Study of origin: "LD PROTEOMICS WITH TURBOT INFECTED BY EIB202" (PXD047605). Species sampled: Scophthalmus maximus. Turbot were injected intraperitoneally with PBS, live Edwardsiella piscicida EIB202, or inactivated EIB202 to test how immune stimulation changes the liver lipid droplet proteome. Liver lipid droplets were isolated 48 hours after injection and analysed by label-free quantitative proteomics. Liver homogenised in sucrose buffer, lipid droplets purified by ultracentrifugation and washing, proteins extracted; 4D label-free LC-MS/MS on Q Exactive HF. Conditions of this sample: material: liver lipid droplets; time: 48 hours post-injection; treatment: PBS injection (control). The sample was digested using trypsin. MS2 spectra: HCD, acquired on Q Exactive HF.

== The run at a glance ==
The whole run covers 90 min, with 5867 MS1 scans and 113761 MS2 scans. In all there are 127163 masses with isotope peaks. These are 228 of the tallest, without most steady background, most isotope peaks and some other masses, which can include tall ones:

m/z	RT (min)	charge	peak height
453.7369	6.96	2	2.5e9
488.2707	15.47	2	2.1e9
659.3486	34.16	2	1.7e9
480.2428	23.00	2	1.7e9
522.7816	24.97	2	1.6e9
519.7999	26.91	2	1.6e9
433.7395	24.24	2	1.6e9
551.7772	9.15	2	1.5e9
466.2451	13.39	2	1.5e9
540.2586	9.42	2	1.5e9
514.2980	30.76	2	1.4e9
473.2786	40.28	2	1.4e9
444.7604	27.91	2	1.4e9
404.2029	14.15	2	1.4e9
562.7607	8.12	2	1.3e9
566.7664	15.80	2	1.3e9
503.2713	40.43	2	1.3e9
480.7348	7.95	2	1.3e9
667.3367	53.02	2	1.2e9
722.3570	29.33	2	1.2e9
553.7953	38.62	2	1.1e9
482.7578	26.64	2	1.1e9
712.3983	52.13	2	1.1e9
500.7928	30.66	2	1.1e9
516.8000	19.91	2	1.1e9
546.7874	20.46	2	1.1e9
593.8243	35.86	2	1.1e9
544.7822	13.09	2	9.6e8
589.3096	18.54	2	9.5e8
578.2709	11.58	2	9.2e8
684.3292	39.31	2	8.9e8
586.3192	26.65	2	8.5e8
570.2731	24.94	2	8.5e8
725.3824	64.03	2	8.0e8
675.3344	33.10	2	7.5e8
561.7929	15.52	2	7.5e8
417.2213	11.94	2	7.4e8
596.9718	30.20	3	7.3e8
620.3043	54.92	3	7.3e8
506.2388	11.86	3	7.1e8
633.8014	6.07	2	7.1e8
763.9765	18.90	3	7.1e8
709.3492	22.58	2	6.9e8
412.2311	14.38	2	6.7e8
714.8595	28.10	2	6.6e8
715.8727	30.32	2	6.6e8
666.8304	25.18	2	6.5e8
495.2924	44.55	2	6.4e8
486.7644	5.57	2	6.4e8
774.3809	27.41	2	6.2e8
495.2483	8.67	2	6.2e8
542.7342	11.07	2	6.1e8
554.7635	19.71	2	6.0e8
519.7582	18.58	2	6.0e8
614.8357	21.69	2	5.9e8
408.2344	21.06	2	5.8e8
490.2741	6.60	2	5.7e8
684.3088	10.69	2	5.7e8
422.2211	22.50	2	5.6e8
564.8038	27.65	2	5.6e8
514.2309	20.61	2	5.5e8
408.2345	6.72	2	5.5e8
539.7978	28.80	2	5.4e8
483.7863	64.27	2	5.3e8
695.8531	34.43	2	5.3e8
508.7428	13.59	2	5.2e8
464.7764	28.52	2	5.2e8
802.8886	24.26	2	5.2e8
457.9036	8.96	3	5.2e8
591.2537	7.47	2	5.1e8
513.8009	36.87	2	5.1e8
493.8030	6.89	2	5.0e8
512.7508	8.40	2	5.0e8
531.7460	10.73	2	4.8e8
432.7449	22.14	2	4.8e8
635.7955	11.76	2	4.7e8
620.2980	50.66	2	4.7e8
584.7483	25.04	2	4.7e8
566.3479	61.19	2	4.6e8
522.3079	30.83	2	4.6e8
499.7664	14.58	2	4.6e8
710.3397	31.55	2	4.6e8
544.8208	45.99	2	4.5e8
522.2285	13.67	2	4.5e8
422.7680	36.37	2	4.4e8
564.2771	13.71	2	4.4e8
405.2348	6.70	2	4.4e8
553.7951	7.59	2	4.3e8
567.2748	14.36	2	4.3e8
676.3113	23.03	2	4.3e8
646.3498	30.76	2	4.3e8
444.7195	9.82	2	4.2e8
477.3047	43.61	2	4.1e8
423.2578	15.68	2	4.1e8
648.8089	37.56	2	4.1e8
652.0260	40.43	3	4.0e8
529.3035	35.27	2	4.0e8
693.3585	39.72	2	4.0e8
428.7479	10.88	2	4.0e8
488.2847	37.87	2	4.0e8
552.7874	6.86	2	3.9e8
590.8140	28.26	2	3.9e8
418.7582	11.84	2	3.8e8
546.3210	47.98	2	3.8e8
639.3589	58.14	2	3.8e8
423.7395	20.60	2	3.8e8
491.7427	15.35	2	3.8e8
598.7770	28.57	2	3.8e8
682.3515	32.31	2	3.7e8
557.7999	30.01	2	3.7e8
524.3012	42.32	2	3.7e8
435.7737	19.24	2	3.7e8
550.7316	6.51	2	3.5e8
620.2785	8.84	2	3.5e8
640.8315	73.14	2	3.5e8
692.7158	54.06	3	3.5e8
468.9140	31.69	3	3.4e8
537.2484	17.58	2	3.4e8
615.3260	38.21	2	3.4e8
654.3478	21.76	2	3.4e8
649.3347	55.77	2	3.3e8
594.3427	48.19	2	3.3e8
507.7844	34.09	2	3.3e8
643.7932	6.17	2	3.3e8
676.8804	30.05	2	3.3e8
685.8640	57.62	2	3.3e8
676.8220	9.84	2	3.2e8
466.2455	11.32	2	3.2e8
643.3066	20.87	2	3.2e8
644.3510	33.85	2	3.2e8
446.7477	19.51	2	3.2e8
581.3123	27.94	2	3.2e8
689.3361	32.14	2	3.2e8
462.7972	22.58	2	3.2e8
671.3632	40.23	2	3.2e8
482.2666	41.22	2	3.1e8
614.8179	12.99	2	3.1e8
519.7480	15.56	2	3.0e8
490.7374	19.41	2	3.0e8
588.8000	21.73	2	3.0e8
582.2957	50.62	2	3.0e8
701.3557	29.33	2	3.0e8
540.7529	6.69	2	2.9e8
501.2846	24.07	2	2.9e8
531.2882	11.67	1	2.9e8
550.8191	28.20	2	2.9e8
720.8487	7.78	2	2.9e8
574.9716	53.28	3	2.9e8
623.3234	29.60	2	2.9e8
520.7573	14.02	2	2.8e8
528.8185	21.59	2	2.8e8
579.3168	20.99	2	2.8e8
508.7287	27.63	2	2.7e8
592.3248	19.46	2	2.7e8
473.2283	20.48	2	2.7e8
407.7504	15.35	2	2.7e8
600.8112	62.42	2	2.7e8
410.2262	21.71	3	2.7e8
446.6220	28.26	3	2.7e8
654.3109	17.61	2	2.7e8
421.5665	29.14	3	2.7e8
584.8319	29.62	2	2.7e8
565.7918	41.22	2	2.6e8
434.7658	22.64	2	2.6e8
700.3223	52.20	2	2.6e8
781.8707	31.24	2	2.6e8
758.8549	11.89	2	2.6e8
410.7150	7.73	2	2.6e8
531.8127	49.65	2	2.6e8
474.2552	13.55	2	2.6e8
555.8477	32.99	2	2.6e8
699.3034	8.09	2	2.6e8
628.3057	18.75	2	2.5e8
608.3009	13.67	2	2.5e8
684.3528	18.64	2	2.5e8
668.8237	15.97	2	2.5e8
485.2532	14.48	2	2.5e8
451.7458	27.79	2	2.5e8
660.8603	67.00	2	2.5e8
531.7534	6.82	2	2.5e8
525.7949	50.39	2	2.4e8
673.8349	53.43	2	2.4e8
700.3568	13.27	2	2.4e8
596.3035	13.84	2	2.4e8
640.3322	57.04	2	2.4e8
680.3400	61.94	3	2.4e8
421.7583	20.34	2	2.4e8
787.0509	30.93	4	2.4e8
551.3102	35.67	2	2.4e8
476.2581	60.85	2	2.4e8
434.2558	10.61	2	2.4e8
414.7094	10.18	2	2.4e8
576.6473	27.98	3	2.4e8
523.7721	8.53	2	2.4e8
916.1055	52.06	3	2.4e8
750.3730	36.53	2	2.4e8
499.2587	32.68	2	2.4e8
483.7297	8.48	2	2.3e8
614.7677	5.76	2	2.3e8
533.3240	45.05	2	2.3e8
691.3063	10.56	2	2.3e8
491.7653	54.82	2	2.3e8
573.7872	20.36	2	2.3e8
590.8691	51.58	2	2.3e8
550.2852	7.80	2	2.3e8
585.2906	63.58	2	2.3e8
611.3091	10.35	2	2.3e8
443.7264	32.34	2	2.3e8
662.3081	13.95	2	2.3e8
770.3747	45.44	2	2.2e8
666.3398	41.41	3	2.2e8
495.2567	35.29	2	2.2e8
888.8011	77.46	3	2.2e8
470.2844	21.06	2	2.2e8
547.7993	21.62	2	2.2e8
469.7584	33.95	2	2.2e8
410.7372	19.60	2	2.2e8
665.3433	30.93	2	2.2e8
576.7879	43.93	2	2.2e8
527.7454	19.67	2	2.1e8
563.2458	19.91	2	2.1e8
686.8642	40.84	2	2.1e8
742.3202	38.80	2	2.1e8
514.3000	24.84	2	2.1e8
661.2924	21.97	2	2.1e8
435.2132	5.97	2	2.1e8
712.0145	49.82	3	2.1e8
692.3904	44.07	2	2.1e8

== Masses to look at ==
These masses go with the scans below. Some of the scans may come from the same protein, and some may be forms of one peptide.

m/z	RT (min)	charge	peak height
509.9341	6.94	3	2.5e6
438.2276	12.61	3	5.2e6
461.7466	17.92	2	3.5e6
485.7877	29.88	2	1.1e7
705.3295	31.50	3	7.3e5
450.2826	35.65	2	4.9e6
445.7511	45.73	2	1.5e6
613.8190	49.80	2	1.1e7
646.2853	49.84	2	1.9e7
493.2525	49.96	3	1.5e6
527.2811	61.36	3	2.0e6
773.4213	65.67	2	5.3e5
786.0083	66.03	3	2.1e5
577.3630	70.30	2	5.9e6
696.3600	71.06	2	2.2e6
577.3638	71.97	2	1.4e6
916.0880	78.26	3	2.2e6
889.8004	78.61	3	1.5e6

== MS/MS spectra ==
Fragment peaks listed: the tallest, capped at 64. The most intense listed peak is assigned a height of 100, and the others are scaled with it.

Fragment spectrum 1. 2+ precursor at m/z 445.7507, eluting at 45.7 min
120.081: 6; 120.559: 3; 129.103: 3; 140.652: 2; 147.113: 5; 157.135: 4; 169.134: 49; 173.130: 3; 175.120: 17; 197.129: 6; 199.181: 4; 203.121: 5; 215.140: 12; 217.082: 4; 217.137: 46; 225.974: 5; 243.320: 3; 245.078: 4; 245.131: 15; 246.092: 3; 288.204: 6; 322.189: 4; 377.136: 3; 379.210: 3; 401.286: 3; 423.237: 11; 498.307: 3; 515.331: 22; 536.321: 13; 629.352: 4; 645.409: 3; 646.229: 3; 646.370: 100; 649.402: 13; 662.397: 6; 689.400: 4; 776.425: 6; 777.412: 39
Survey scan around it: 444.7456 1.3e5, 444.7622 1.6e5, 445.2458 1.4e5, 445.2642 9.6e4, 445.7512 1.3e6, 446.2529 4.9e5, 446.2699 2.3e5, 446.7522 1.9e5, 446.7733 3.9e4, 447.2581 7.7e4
Top candidate: LMMNLLR - 0.99
Fragment annotation: 175.120 y1+ | 288.204 y2+ | 401.286 y3+ | 515.331 y4+ | 646.370 y5+ | 777.412 y6+ | 245.131 b2+ | 498.307 y4-NH3+ | 629.352 y5-NH3+ | 217.137 a2+ | 246.092 MN internal

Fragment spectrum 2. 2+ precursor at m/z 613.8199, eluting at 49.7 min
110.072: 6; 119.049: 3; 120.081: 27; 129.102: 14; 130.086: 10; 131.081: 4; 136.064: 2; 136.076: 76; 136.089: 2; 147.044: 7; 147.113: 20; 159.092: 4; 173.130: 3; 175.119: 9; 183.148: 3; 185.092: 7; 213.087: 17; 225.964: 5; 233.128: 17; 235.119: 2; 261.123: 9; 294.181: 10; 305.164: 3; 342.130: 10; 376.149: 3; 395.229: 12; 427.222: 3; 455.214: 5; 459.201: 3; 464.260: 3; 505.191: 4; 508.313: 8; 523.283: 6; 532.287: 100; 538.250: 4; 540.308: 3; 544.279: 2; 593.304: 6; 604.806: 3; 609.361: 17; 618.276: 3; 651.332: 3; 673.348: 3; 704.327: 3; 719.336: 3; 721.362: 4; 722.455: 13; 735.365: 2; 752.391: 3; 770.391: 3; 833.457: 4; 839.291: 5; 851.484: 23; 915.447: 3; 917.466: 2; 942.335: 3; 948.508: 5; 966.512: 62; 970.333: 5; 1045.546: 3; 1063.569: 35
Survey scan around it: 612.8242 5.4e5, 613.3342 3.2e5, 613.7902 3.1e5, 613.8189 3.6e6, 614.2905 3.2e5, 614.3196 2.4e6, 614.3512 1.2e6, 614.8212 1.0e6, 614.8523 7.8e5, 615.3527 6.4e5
Top candidate: YPDELTLTFK - 0.99
Fragment annotation: 147.113 y1+ | 294.181 y2+ | 395.229 y3+ | 508.313 y4+ | 609.361 y5+ | 851.484 y7+ | 966.512 y8+ | 1063.569 y9+ | 532.287 y9++ | 261.123 b2+ | 376.149 b3+ | 505.191 b4+ | 618.276 b5+ | 129.102 y1-H2O+ | 130.086 y1-NH3+ | 948.508 y8-H2O+ | 523.283 y9-H2O++ | 915.447 b8-H2O+ | 233.128 a2+ | 185.092 PD-CO internal | 213.087 PD internal | 342.130 PDE internal | 455.214 PDEL internal | 120.081 immonium F | 136.076 immonium Y

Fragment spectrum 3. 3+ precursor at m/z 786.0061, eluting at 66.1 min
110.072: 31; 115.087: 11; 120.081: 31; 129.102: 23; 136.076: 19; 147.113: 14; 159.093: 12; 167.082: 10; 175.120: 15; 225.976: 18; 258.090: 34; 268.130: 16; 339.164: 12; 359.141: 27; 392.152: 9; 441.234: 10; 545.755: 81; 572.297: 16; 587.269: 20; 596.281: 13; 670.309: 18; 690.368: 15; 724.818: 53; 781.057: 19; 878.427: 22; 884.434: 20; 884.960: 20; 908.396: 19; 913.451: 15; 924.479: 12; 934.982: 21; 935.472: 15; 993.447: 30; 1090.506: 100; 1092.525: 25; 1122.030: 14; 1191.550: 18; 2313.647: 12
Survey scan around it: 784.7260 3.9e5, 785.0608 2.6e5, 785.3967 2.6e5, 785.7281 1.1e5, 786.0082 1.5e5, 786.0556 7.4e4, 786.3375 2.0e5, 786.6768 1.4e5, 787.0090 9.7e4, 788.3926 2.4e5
Top candidate: GDLSDC(+57.02)FIPC(+57.02)TPN(+0.98)GC(+57.02)MELIR - 0.90
Fragment annotation: 175.120 y1+ | 878.427 y7+ | 993.447 y8+ | 1090.506 y9+ | 545.755 y9++ | 1191.550 y10+ | 596.281 y10++ | 724.818 y12++ | 908.396 b8+ | 587.269 y10-H2O++ | 268.130 b3-H2O+ | 258.090 PC(+57.02) internal | 359.141 PC(+57.02)T internal | 120.081 immonium F

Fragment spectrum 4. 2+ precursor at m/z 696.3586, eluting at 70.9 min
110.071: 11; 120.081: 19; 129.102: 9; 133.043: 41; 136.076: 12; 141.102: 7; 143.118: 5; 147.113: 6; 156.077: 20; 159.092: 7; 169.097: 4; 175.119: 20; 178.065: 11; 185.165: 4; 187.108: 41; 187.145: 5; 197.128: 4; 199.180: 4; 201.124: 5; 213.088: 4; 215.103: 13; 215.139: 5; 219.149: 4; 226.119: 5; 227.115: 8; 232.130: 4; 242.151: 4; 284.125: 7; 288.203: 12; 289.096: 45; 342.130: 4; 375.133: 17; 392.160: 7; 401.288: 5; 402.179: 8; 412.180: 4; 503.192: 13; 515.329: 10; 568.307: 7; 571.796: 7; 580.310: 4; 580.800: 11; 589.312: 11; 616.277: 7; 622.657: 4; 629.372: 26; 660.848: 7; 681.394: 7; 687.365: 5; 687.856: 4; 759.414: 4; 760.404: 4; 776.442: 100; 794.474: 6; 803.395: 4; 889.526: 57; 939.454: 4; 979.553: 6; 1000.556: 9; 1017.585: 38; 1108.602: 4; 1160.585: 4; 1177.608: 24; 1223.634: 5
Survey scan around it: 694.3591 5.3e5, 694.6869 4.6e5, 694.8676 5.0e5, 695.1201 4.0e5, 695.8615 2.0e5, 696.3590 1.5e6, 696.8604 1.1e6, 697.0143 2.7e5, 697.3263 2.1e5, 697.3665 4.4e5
Top candidate: DVC(+57.02)QIFNNILR - 0.99
Fragment annotation: 175.119 y1+ | 288.203 y2+ | 401.288 y3+ | 515.329 y4+ | 629.372 y5+ | 776.442 y6+ | 889.526 y7+ | 1017.585 y8+ | 1177.608 y9+ | 589.312 y9++ | 215.103 b2+ | 375.133 b3+ | 503.192 b4+ | 616.277 b5+ | 759.414 y6-NH3+ | 1000.556 y8-NH3+ | 1160.585 y9-NH3+ | 580.800 y9-NH3++ | 187.108 a2+ | 242.151 QI internal | 289.096 C(+57.02)Q internal | 402.179 C(+57.02)QI internal | 120.081 immonium F | 133.043 immonium C(cam)

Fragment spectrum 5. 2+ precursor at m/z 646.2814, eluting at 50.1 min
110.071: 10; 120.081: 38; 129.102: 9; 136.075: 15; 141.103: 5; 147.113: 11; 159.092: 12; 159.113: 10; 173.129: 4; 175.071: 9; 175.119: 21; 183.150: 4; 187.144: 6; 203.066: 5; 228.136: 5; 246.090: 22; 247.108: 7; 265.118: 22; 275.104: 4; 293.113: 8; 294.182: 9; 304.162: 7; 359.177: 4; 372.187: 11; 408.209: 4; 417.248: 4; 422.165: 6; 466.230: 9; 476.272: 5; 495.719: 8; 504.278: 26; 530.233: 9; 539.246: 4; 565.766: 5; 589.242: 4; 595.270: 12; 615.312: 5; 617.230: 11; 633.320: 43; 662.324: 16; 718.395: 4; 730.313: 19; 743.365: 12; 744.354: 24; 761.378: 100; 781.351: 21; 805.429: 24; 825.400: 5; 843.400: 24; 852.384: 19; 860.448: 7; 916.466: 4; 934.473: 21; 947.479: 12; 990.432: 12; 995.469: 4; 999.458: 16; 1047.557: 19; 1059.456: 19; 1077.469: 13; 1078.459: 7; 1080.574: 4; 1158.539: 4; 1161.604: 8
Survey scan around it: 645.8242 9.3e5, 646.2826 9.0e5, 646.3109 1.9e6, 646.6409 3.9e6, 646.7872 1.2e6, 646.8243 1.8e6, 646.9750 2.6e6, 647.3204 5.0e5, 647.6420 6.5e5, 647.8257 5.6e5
Top candidate: EYFAWEGDFK - 0.90
Fragment annotation: 147.113 y1+ | 294.182 y2+ | 466.230 y4+ | 595.270 y5+ | 781.351 y6+ | 852.384 y7+ | 999.458 y8+ | 293.113 b2+ | 129.102 y1-H2O+ | 275.104 b2-H2O+ | 265.118 a2+ | 120.081 immonium F | 136.075 immonium Y | 159.092 immonium W
Probable co-eluting peptide: MNLESEIESLK/2 at m/z 646.82, with 246.090 b2+ | 359.177 b3+ | 476.272 y4+ | 718.395 y6+ | 805.429 y7+ | 934.473 y8+ | 1047.557 y9+ | 1161.604 y10+

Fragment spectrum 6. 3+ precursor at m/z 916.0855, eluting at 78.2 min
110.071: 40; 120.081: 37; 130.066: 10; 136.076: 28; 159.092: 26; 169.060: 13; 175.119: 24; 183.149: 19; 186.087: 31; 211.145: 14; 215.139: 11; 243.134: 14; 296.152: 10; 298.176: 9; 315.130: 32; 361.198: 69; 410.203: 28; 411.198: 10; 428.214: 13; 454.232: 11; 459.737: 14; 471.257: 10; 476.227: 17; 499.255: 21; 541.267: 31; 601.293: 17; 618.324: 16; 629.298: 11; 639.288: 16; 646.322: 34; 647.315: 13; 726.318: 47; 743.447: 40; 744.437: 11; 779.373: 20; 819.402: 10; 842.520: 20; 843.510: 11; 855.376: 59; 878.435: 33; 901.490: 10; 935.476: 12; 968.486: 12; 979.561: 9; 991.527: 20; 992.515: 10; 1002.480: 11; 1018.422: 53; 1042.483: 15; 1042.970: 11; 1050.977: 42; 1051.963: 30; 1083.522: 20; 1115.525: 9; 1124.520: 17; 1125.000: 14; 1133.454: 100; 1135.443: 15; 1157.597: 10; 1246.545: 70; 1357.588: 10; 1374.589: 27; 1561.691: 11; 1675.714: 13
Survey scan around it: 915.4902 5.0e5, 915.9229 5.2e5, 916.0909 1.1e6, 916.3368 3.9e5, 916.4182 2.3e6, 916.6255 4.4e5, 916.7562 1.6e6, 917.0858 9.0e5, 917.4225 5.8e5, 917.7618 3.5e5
Top candidate: GQELAFPLSQDWQIDYESYDWR - 0.99
Fragment annotation: 175.119 y1+ | 361.198 y2+ | 476.227 y3+ | 639.288 y4+ | 726.318 y5+ | 855.376 y6+ | 1018.422 y7+ | 1133.454 y8+ | 1246.545 y9+ | 1374.589 y10+ | 1675.714 y12+ | 1050.977 y16++ | 1124.520 y17++ | 186.087 b2+ | 315.130 b3+ | 428.214 b4+ | 499.255 b5+ | 646.322 b6+ | 1357.588 y10-NH3+ | 169.060 b2-NH3+ | 410.203 b4-H2O+ | 629.298 b6-NH3+ | 471.257 a5+ | 618.324 a6+ | 183.149 PL-CO internal | 211.145 PL internal | 215.139 EL-CO internal | 243.134 EL internal | 298.176 PLS internal | 120.081 immonium F | 136.076 immonium Y | 159.092 immonium W

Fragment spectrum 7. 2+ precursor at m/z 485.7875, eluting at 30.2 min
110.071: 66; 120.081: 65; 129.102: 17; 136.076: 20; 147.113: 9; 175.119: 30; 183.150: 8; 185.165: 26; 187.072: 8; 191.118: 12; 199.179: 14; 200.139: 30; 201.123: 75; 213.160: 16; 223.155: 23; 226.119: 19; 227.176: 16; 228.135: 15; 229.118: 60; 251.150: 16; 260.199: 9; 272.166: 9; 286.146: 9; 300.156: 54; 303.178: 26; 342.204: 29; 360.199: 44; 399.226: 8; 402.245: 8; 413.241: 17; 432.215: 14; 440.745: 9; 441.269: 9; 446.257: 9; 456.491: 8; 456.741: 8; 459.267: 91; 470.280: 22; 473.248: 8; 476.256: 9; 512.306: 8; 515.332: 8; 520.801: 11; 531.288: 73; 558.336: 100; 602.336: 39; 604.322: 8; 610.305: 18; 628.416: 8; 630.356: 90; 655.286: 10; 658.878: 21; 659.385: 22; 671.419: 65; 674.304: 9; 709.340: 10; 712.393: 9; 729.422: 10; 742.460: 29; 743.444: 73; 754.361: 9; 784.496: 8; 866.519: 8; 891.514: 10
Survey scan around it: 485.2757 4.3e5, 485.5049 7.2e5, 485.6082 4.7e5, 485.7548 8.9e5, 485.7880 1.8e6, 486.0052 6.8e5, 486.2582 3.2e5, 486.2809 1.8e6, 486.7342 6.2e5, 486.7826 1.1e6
Top candidate: ADILVVGAGR - 0.99
Fragment annotation: 175.119 y1+ | 303.178 y3+ | 360.199 y4+ | 459.267 y5+ | 558.336 y6+ | 671.419 y7+ | 187.072 b2+ | 300.156 b3+ | 413.241 b4+ | 512.306 b5+ | 441.269 y9-H2O++ | 342.204 DIL internal
Probable co-eluting peptide: NINLIVQR/2 at m/z 485.30, with 228.135 b2+ | 402.245 y3+ | 515.332 y4+ | 628.416 y5+ | 742.460 y6+

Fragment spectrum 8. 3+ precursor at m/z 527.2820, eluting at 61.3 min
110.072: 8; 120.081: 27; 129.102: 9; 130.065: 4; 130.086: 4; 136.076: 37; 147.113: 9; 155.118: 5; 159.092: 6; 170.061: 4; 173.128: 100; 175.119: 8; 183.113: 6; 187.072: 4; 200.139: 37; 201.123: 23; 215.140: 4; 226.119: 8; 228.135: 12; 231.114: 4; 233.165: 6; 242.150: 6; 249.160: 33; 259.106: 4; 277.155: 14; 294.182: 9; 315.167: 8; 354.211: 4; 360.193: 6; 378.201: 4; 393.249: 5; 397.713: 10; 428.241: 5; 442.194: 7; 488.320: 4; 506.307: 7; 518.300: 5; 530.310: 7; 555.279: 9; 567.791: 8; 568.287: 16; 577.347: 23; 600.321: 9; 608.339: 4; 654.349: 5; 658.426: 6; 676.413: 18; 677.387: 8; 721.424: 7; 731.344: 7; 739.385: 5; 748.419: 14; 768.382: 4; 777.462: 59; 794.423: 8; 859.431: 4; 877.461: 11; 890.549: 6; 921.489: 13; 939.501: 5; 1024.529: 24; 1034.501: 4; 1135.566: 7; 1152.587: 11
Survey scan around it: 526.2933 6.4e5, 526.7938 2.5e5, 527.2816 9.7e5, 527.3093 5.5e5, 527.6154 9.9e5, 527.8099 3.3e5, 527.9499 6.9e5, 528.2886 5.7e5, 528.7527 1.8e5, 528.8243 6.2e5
Top candidate: SLNIQFEAFHVFK - 0.99
Fragment annotation: 147.113 y1+ | 294.182 y2+ | 393.249 y3+ | 530.310 y4+ | 677.387 y5+ | 748.419 y6+ | 877.461 y7+ | 1024.529 y8+ | 1152.587 y9+ | 201.123 b2+ | 315.167 b3+ | 129.102 y1-H2O+ | 130.086 y1-NH3+ | 277.155 y2-NH3+ | 1135.566 y9-NH3+ | 567.791 y9-H2O++ | 568.287 y9-NH3++ | 183.113 b2-H2O+ | 173.128 a2+ | 200.139 LN-CO internal | 228.135 LN internal | 242.150 IQ internal | 110.072 immonium H | 120.081 immonium F

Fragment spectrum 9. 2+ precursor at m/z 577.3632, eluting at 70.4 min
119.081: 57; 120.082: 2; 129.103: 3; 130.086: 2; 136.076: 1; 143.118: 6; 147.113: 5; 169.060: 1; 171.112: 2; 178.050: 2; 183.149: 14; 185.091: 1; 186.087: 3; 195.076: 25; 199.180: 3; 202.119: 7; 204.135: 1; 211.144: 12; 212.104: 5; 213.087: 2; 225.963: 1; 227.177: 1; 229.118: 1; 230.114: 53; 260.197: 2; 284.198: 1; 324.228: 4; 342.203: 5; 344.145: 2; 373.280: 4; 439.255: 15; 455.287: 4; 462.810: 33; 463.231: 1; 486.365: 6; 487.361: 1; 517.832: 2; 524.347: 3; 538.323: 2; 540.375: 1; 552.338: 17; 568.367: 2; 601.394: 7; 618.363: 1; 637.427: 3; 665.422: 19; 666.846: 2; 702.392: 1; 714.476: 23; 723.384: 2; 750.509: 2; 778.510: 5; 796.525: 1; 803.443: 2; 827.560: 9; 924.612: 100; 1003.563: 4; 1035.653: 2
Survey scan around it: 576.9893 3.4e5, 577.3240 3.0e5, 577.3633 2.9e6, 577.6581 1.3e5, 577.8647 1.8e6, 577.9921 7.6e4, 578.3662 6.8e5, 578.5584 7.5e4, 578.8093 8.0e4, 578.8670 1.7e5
Top candidate: TQPIIDILLK - 0.50; else TQPILDILLK - 0.50
These differ only by I and L, which have the same mass.
Fragment annotation under the best match: 147.113 y1+ | 260.197 y2+ | 373.280 y3+ | 486.365 y4+ | 601.394 y5+ | 714.476 y6+ | 827.560 y7+ | 924.612 y8+ | 462.810 y8++ | 230.114 b2+ | 129.103 y1-H2O+ | 130.086 y1-NH3+ | 1035.653 y9-NH3+ | 517.832 y9-H2O++ | 212.104 b2-H2O+ | 213.087 b2-NH3+ | 202.119 a2+ | 183.149 PI-CO internal | 199.180 II-CO internal | 211.144 PI internal | 227.177 II internal | 229.118 ID internal | 324.228 PII internal | 342.203 IID internal | 439.255 PIID internal | 455.287 IIDI internal | 552.338 PIIDI internal | 665.422 PIIDIL internal

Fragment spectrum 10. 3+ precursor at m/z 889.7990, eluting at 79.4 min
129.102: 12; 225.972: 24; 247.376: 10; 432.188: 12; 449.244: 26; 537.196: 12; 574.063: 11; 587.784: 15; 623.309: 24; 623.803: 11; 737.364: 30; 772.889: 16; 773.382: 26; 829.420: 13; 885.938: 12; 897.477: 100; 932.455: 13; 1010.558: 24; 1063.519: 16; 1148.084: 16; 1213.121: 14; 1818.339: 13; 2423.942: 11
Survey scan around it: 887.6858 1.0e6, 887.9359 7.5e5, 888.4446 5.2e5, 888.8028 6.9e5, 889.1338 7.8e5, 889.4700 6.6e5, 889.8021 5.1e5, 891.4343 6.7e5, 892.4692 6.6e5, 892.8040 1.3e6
Top candidate: unknown

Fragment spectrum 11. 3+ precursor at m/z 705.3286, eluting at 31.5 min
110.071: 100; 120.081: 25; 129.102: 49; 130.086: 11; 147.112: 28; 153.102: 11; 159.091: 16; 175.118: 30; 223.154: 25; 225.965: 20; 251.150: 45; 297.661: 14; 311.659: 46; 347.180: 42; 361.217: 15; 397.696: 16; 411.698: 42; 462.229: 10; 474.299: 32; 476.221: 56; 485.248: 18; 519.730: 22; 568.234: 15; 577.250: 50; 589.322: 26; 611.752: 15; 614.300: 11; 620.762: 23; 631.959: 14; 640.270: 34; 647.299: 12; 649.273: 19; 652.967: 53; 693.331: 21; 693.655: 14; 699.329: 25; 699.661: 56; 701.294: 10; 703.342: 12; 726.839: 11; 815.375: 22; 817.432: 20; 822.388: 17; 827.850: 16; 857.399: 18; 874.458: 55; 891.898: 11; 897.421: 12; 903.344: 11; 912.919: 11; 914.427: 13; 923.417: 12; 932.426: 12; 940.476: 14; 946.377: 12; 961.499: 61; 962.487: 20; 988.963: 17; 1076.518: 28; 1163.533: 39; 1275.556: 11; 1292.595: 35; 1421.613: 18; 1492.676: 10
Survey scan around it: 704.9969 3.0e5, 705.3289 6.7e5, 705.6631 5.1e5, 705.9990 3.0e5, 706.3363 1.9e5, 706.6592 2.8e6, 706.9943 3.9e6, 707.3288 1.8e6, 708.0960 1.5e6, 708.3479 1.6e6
Top candidate: HLSFHAEESDSGLDDLSVR - 0.99
Fragment annotation: 175.118 y1+ | 361.217 y3+ | 474.299 y4+ | 589.322 y5+ | 817.432 y7+ | 874.458 y8+ | 961.499 y9+ | 1076.518 y10+ | 1163.533 y11+ | 1292.595 y12+ | 1421.613 y13+ | 1492.676 y14+ | 815.375 y15++ | 932.426 y17++ | 988.963 y18++ | 251.150 b2+ | 485.248 b4+ | 311.659 b5++ | 347.180 b6++ | 822.388 b7+ | 411.698 b7++ | 476.221 b8++ | 519.730 b9++ | 577.250 b10++ | 620.762 b11++ | 649.273 b12++ | 1275.556 y12-NH3+ | 923.417 y17-H2O++ | 568.234 b10-H2O++ | 611.752 b11-H2O++ | 640.270 b12-H2O++ | 223.154 a2+ | 699.329 prec-H2O+++ | 699.661 prec-NH3+++ | 110.071 immonium H | 120.081 immonium F

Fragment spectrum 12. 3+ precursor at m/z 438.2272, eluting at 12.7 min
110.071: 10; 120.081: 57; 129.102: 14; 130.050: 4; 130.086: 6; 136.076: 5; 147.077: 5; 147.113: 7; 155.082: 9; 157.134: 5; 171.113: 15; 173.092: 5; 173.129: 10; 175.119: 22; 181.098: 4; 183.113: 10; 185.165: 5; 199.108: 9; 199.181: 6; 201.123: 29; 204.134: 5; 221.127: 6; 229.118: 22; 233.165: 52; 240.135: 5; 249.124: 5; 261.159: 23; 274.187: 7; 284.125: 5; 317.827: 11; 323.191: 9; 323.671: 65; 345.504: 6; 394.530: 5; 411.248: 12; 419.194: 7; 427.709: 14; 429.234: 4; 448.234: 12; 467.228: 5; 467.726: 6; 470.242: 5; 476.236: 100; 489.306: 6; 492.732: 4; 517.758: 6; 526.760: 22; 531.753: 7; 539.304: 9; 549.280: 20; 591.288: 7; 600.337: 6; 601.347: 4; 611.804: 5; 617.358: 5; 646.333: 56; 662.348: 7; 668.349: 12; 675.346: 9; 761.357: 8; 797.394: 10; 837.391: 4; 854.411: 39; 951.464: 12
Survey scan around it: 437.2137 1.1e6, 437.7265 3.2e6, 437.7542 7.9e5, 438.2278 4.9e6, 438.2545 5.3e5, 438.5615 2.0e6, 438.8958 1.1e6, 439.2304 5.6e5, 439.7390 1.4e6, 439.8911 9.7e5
Top candidate: LFTPGEEQHVR - 0.99
Fragment annotation: 175.119 y1+ | 274.187 y2+ | 411.248 y3+ | 539.304 y4+ | 668.349 y5+ | 797.394 y6+ | 854.411 y7+ | 427.709 y7++ | 951.464 y8+ | 476.236 y8++ | 317.827 y8+++ | 526.760 y9++ | 261.159 b2+ | 837.391 y7-NH3+ | 419.194 y7-NH3++ | 467.228 y8-H2O++ | 467.726 y8-NH3++ | 517.758 y9-H2O++ | 591.288 y10-H2O++ | 233.165 a2+ | 155.082 PG internal | 171.113 TP-CO internal | 181.098 TP-H2O internal | 199.108 TP internal | 221.127 FT-CO internal | 249.124 FT internal | 284.125 PGE internal | 110.071 immonium H | 120.081 immonium F
Probable co-eluting peptide: IDPTLC(+57.02)R/2 at m/z 437.73, with 229.118 b2+ | 448.234 y3+ | 549.280 y4+ | 646.333 y5+ | 761.357 y6+

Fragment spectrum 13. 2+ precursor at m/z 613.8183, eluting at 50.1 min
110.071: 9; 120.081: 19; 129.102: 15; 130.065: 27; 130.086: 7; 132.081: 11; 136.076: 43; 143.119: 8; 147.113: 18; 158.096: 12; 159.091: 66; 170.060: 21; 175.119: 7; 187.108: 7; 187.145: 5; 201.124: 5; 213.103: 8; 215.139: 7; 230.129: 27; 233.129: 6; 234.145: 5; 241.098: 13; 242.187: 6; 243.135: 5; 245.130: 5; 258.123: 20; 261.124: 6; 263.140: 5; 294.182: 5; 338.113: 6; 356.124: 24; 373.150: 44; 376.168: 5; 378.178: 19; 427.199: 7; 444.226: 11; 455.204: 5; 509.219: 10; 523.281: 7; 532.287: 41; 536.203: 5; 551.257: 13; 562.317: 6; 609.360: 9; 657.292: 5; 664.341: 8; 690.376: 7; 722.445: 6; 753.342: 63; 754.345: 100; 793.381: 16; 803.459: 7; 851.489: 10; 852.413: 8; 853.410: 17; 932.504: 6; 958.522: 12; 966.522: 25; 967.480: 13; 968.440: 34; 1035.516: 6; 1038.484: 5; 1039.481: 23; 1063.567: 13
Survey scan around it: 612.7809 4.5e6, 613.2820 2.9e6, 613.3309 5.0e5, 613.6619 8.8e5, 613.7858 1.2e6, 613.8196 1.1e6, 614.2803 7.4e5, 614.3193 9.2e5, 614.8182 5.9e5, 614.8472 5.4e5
Same precursor as scan 2 and at about the same time. Shared peaks include that scan's b2+, y1+, y2+, y5+, y7+, y8+, y9+ and y9++.
Top candidate: YPDELTLTFK - 0.99
Fragment annotation: 147.113 y1+ | 294.182 y2+ | 609.360 y5+ | 722.445 y6+ | 851.489 y7+ | 966.522 y8+ | 1063.567 y9+ | 532.287 y9++ | 261.124 b2+ | 129.102 y1-H2O+ | 130.086 y1-NH3+ | 523.281 y9-H2O++ | 233.129 a2+ | 120.081 immonium F | 136.076 immonium Y
Probable co-eluting peptide: WADVPFMC(+57.02)AK/2 at m/z 612.78, with 258.123 b2+ | 373.150 b3+ | 378.178 y3+ | 509.219 y4+ | 753.342 y6+ | 852.413 y7+

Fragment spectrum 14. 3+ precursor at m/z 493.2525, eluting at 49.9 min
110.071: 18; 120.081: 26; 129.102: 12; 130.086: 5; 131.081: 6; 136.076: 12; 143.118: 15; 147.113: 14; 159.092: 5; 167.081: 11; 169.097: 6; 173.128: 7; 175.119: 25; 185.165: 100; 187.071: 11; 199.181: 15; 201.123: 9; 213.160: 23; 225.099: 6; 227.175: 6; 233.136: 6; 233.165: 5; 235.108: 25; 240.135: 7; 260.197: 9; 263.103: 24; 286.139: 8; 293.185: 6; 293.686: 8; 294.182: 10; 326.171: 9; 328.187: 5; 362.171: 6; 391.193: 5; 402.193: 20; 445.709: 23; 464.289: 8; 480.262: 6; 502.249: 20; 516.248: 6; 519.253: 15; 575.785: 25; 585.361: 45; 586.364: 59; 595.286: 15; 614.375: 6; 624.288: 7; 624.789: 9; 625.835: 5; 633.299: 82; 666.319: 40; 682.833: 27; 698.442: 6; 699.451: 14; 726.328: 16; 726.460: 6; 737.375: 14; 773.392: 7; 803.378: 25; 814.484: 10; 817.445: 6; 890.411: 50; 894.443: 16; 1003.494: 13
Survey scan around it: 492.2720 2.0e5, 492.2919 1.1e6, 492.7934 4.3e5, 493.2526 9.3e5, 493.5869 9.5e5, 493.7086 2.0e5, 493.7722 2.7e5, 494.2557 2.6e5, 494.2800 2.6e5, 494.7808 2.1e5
Top candidate: LVDFLSHFQTDR - 0.99
Fragment annotation: 175.119 y1+ | 391.193 y3+ | 519.253 y4+ | 666.319 y5+ | 803.378 y6+ | 402.193 y6++ | 890.411 y7+ | 445.709 y7++ | 1003.494 y8+ | 502.249 y8++ | 575.785 y9++ | 633.299 y10++ | 682.833 y11++ | 213.160 b2+ | 328.187 b3+ | 624.288 y10-H2O++ | 624.789 y10-NH3++ | 185.165 a2+ | 173.128 LS-CO internal | 201.123 LS internal | 225.099 SH internal | 235.108 DF-CO internal | 263.103 DF internal | 362.171 VDF internal | 110.071 immonium H | 120.081 immonium F

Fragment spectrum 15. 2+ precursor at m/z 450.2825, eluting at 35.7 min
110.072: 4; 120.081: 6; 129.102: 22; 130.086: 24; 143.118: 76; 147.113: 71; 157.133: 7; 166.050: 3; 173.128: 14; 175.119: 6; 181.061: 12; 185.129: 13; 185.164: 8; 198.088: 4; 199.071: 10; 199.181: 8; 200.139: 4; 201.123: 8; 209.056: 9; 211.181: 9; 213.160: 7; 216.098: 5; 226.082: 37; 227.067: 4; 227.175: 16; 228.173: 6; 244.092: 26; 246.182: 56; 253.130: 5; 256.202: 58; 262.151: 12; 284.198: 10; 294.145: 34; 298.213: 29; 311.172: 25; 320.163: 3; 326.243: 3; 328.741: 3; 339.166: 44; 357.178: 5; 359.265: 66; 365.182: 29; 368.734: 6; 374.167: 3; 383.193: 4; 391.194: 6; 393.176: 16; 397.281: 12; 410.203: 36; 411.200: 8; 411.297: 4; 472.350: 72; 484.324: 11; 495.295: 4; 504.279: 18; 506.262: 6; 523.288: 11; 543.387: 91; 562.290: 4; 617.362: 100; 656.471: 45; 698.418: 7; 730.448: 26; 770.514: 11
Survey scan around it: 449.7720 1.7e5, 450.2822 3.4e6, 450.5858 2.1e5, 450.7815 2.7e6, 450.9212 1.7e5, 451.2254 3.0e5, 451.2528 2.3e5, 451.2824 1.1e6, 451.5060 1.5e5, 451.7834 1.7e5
Top candidate: ENLAILVK - 0.99
Fragment annotation: 147.113 y1+ | 246.182 y2+ | 359.265 y3+ | 472.350 y4+ | 543.387 y5+ | 656.471 y6+ | 328.741 y6++ | 770.514 y7+ | 244.092 b2+ | 357.178 b3+ | 129.102 y1-H2O+ | 130.086 y1-NH3+ | 228.173 y2-H2O+ | 226.082 b2-H2O+ | 227.067 b2-NH3+ | 339.166 b3-H2O+ | 410.203 b4-H2O+ | 523.288 b5-H2O+ | 216.098 a2+ | 157.133 LA-CO internal | 185.129 LA internal | 185.164 LV-CO internal | 199.181 IL-CO internal | 213.160 LV internal | 227.175 IL internal | 298.213 LAI internal | 326.243 ILV internal | 397.281 AILV internal | 411.297 LAIL internal

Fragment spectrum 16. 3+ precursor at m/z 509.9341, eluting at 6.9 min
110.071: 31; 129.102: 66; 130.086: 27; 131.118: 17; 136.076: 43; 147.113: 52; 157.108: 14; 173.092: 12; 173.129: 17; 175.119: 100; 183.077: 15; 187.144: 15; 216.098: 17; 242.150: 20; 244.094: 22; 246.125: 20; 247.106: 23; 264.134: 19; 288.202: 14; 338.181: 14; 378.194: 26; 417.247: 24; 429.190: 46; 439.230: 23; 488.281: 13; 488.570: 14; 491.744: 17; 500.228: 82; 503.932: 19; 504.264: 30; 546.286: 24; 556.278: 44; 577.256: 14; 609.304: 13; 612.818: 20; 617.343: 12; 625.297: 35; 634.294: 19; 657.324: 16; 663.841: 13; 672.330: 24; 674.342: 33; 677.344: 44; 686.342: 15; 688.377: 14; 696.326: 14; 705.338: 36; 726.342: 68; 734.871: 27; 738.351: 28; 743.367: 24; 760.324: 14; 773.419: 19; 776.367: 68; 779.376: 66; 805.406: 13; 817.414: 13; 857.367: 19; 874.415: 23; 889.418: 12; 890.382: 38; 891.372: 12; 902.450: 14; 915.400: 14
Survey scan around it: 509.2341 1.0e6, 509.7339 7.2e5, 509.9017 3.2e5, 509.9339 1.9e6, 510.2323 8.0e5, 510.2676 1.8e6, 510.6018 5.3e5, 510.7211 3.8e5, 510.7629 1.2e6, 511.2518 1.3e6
Top candidate: RRPSEEVQELER - 0.99
Fragment annotation: 175.119 y1+ | 417.247 y3+ | 546.286 y4+ | 674.342 y5+ | 773.419 y6+ | 902.450 y7+ | 686.342 y11++ | 157.108 b2++ | 378.194 b6++ | 556.278 b9++ | 612.818 b10++ | 677.344 b11++ | 657.324 y5-NH3+ | 609.304 b5-NH3+ | 738.351 b6-NH3+ | 503.932 prec-H2O+++ | 504.264 prec-NH3+++

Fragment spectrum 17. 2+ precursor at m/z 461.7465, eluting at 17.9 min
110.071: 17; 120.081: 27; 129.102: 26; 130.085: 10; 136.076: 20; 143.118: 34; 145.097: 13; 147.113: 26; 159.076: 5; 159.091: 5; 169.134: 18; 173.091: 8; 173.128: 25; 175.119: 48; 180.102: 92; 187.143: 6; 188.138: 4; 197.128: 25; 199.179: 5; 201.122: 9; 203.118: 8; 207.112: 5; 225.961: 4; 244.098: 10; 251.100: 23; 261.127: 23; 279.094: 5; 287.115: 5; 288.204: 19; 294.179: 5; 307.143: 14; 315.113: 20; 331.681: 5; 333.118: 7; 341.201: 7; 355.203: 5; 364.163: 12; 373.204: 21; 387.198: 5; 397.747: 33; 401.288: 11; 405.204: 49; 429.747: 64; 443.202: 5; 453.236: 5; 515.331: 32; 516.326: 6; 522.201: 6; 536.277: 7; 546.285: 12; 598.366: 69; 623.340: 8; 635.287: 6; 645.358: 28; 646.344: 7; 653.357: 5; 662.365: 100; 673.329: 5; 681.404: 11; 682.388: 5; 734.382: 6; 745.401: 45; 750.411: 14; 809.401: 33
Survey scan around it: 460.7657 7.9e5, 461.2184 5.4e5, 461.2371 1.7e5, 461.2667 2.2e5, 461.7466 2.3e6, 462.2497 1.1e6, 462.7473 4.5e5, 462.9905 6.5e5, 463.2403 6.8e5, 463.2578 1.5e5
Against scan 1, the neutral mass is about 31.99 Da heavier. Recurring here: scan 1's y1+, y2+, y3+ and y4+. Shifted by that mass: that scan's y6+ to 809.401.
Top candidate: LM(+15.99)M(+15.99)NLLR - 0.99
Fragment annotation: 175.119 y1+ | 288.204 y2+ | 401.288 y3+ | 515.331 y4+ | 662.365 y5+ | 331.681 y5++ | 809.401 y6+ | 405.204 y6++ | 261.127 b2+ | 522.201 b4+ | 635.287 b5+ | 598.366 y5-CH4SO+ | 745.401 y6-CH4SO+ | 373.204 y6-CH4SO++ | 197.128 b2-CH4SO+ | 429.747 prec-CH4SO++ | 453.236 prec-NH3++

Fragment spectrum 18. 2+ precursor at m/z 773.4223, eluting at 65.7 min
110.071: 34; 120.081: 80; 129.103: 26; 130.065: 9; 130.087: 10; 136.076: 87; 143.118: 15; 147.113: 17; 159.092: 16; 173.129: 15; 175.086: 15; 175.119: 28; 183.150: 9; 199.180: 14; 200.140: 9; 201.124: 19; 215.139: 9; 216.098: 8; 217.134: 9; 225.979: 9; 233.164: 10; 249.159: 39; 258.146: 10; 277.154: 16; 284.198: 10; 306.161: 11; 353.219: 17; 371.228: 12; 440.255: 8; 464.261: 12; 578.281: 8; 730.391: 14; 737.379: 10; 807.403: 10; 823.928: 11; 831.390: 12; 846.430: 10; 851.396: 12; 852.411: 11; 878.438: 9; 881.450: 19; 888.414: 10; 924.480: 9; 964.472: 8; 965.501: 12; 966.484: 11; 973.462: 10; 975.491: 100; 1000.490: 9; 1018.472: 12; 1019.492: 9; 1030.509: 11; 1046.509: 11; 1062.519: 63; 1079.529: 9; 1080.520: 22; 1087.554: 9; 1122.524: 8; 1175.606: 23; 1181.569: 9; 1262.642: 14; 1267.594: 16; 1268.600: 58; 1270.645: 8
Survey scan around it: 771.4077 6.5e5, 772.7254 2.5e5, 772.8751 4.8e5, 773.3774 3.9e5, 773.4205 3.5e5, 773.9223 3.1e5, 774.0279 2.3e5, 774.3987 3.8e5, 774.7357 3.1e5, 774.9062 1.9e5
Top candidate: LGLSLSPAEVDAAFR - 0.90
Fragment annotation: 175.119 y1+ | 464.261 y4+ | 807.403 y7+ | 878.438 y8+ | 975.491 y9+ | 1062.519 y10+ | 1175.606 y11+ | 1262.642 y12+ | 284.198 b3+ | 371.228 b4+ | 353.219 b4-H2O+ | 143.118 a2+ | 258.146 GLS internal | 120.081 immonium F

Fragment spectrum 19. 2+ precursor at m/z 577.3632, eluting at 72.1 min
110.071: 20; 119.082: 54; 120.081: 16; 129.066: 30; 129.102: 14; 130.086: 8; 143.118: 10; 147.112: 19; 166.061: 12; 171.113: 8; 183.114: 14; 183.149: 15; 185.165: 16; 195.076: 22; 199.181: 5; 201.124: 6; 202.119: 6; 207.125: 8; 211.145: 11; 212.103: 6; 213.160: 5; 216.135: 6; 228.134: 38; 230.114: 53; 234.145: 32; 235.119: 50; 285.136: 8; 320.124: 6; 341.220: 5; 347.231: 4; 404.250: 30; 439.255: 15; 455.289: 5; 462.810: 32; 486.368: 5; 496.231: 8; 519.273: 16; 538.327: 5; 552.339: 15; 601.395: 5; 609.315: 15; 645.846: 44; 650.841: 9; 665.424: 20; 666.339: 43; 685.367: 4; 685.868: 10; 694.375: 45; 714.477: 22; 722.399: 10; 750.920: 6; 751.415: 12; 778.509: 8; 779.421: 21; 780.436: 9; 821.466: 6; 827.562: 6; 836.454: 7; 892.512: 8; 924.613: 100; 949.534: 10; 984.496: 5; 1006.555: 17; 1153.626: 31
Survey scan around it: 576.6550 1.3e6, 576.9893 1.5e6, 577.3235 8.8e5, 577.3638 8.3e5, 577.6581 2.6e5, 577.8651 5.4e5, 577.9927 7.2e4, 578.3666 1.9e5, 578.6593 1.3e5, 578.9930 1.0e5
Top candidate: TQPIIDILLK - 0.50; else TQPILDILLK - 0.50
These differ only by I and L, which have the same mass.
Fragment annotation under the best match: 147.112 y1+ | 486.368 y4+ | 601.395 y5+ | 714.477 y6+ | 827.562 y7+ | 924.613 y8+ | 462.810 y8++ | 230.114 b2+ | 129.102 y1-H2O+ | 130.086 y1-NH3+ | 212.103 b2-H2O+ | 202.119 a2+ | 439.255 PIID internal | 455.289 IIDI internal | 552.339 PIIDI internal | 665.424 PIIDIL internal
Probable co-eluting peptide: GAVLPHFNLLFDGLSK/3 at m/z 576.66, with 129.066 b2+ | 228.134 b3+ | 234.145 y2+ | 341.220 b4+ | 347.231 y3+ | 404.250 y4+ | 722.399 b7+ | 892.512 y8+ | 1006.555 y9+ | 1153.626 y10+

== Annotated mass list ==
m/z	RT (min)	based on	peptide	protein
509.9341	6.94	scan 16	RRPSEEVQELER	Putative A-kinase anchor protein 2-like isoform 2 (A0A2U9CEM1)
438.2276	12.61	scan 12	LFTPGEEQHVR	Putative A-kinase anchor protein 2-like isoform 2 (A0A2U9CEM1)
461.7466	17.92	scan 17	LM(+15.99)M(+15.99)NLLR	Calcium binding protein 39-like (A0A2U9AVM4)
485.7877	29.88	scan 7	ADILVVGAGR	methenyltetrahydrofolate cyclohydrolase (A0A8D3DRQ1)
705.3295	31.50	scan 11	HLSFHAEESDSGLDDLSVR	Putative A-kinase anchor protein 2-like isoform 2 (A0A2U9CEM1)
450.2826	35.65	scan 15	ENLAILVK	Calcium binding protein 39-like (A0A2U9AVM4)
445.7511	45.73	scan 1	LMMNLLR	Calcium binding protein 39-like (A0A2U9AVM4)
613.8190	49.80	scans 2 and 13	YPDELTLTFK	DNA-directed RNA polymerase II subunit RPB7 (A0A2U9C782)
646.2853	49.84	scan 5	EYFAWEGDFK	DNA-directed RNA polymerase II subunit RPB7 (A0A2U9C782)
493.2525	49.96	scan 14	LVDFLSHFQTDR	a variant or close relative of Calcium binding protein 39-like (A0A2U9AVM4)
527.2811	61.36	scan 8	SLNIQFEAFHVFK	Calcium binding protein 39-like (A0A2U9AVM4)
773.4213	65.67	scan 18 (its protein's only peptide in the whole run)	LGLSLSPAEVDAAFR	hdhd3 (rests on one peptide)
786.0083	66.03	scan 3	GDLSDC(+57.02)FIPC(+57.02)TPN(+0.98)GC(+57.02)MELIR	methenyltetrahydrofolate cyclohydrolase (A0A8D3DRQ1)
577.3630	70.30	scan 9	TQPIIDILLK (I or L uncertain)	Calcium binding protein 39-like (A0A2U9AVM4)
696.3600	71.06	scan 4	DVC(+57.02)QIFNNILR	Calcium binding protein 39-like (A0A2U9AVM4)
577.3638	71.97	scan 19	TQPIIDILLK (I or L uncertain)	Calcium binding protein 39-like (A0A2U9AVM4)
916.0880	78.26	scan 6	GQELAFPLSQDWQIDYESYDWR	DNA-directed RNA polymerase II subunit RPB7 (A0A2U9C782)
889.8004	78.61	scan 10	not assigned	-

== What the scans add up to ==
- Scans 1, 4, 8, 9, 14, 15, 17 and 19: 6 peptides of Calcium binding protein 39-like (SMAX5B_016673, A0A2U9AVM4) or of its close relatives.
- Scans 2, 5, 6 and 13: 3 peptides of DNA-directed RNA polymerase II subunit RPB7 (SMAX5B_002485, A0A2U9C782). These scans cover residues 530-539, 581-602 and 617-626 of its 639 residues.
- Scans 3 and 7: 2 peptides of methenyltetrahydrofolate cyclohydrolase (A0A8D3DRQ1). These scans cover residues 57-76 and 128-137 of its 224 residues.
- Scans 11, 12 and 16: 3 peptides of Putative A-kinase anchor protein 2-like isoform 2 (SMAX5B_015148, A0A2U9CEM1). These scans cover residues 693-703, 707-718 and 890-908 of its 1306 residues.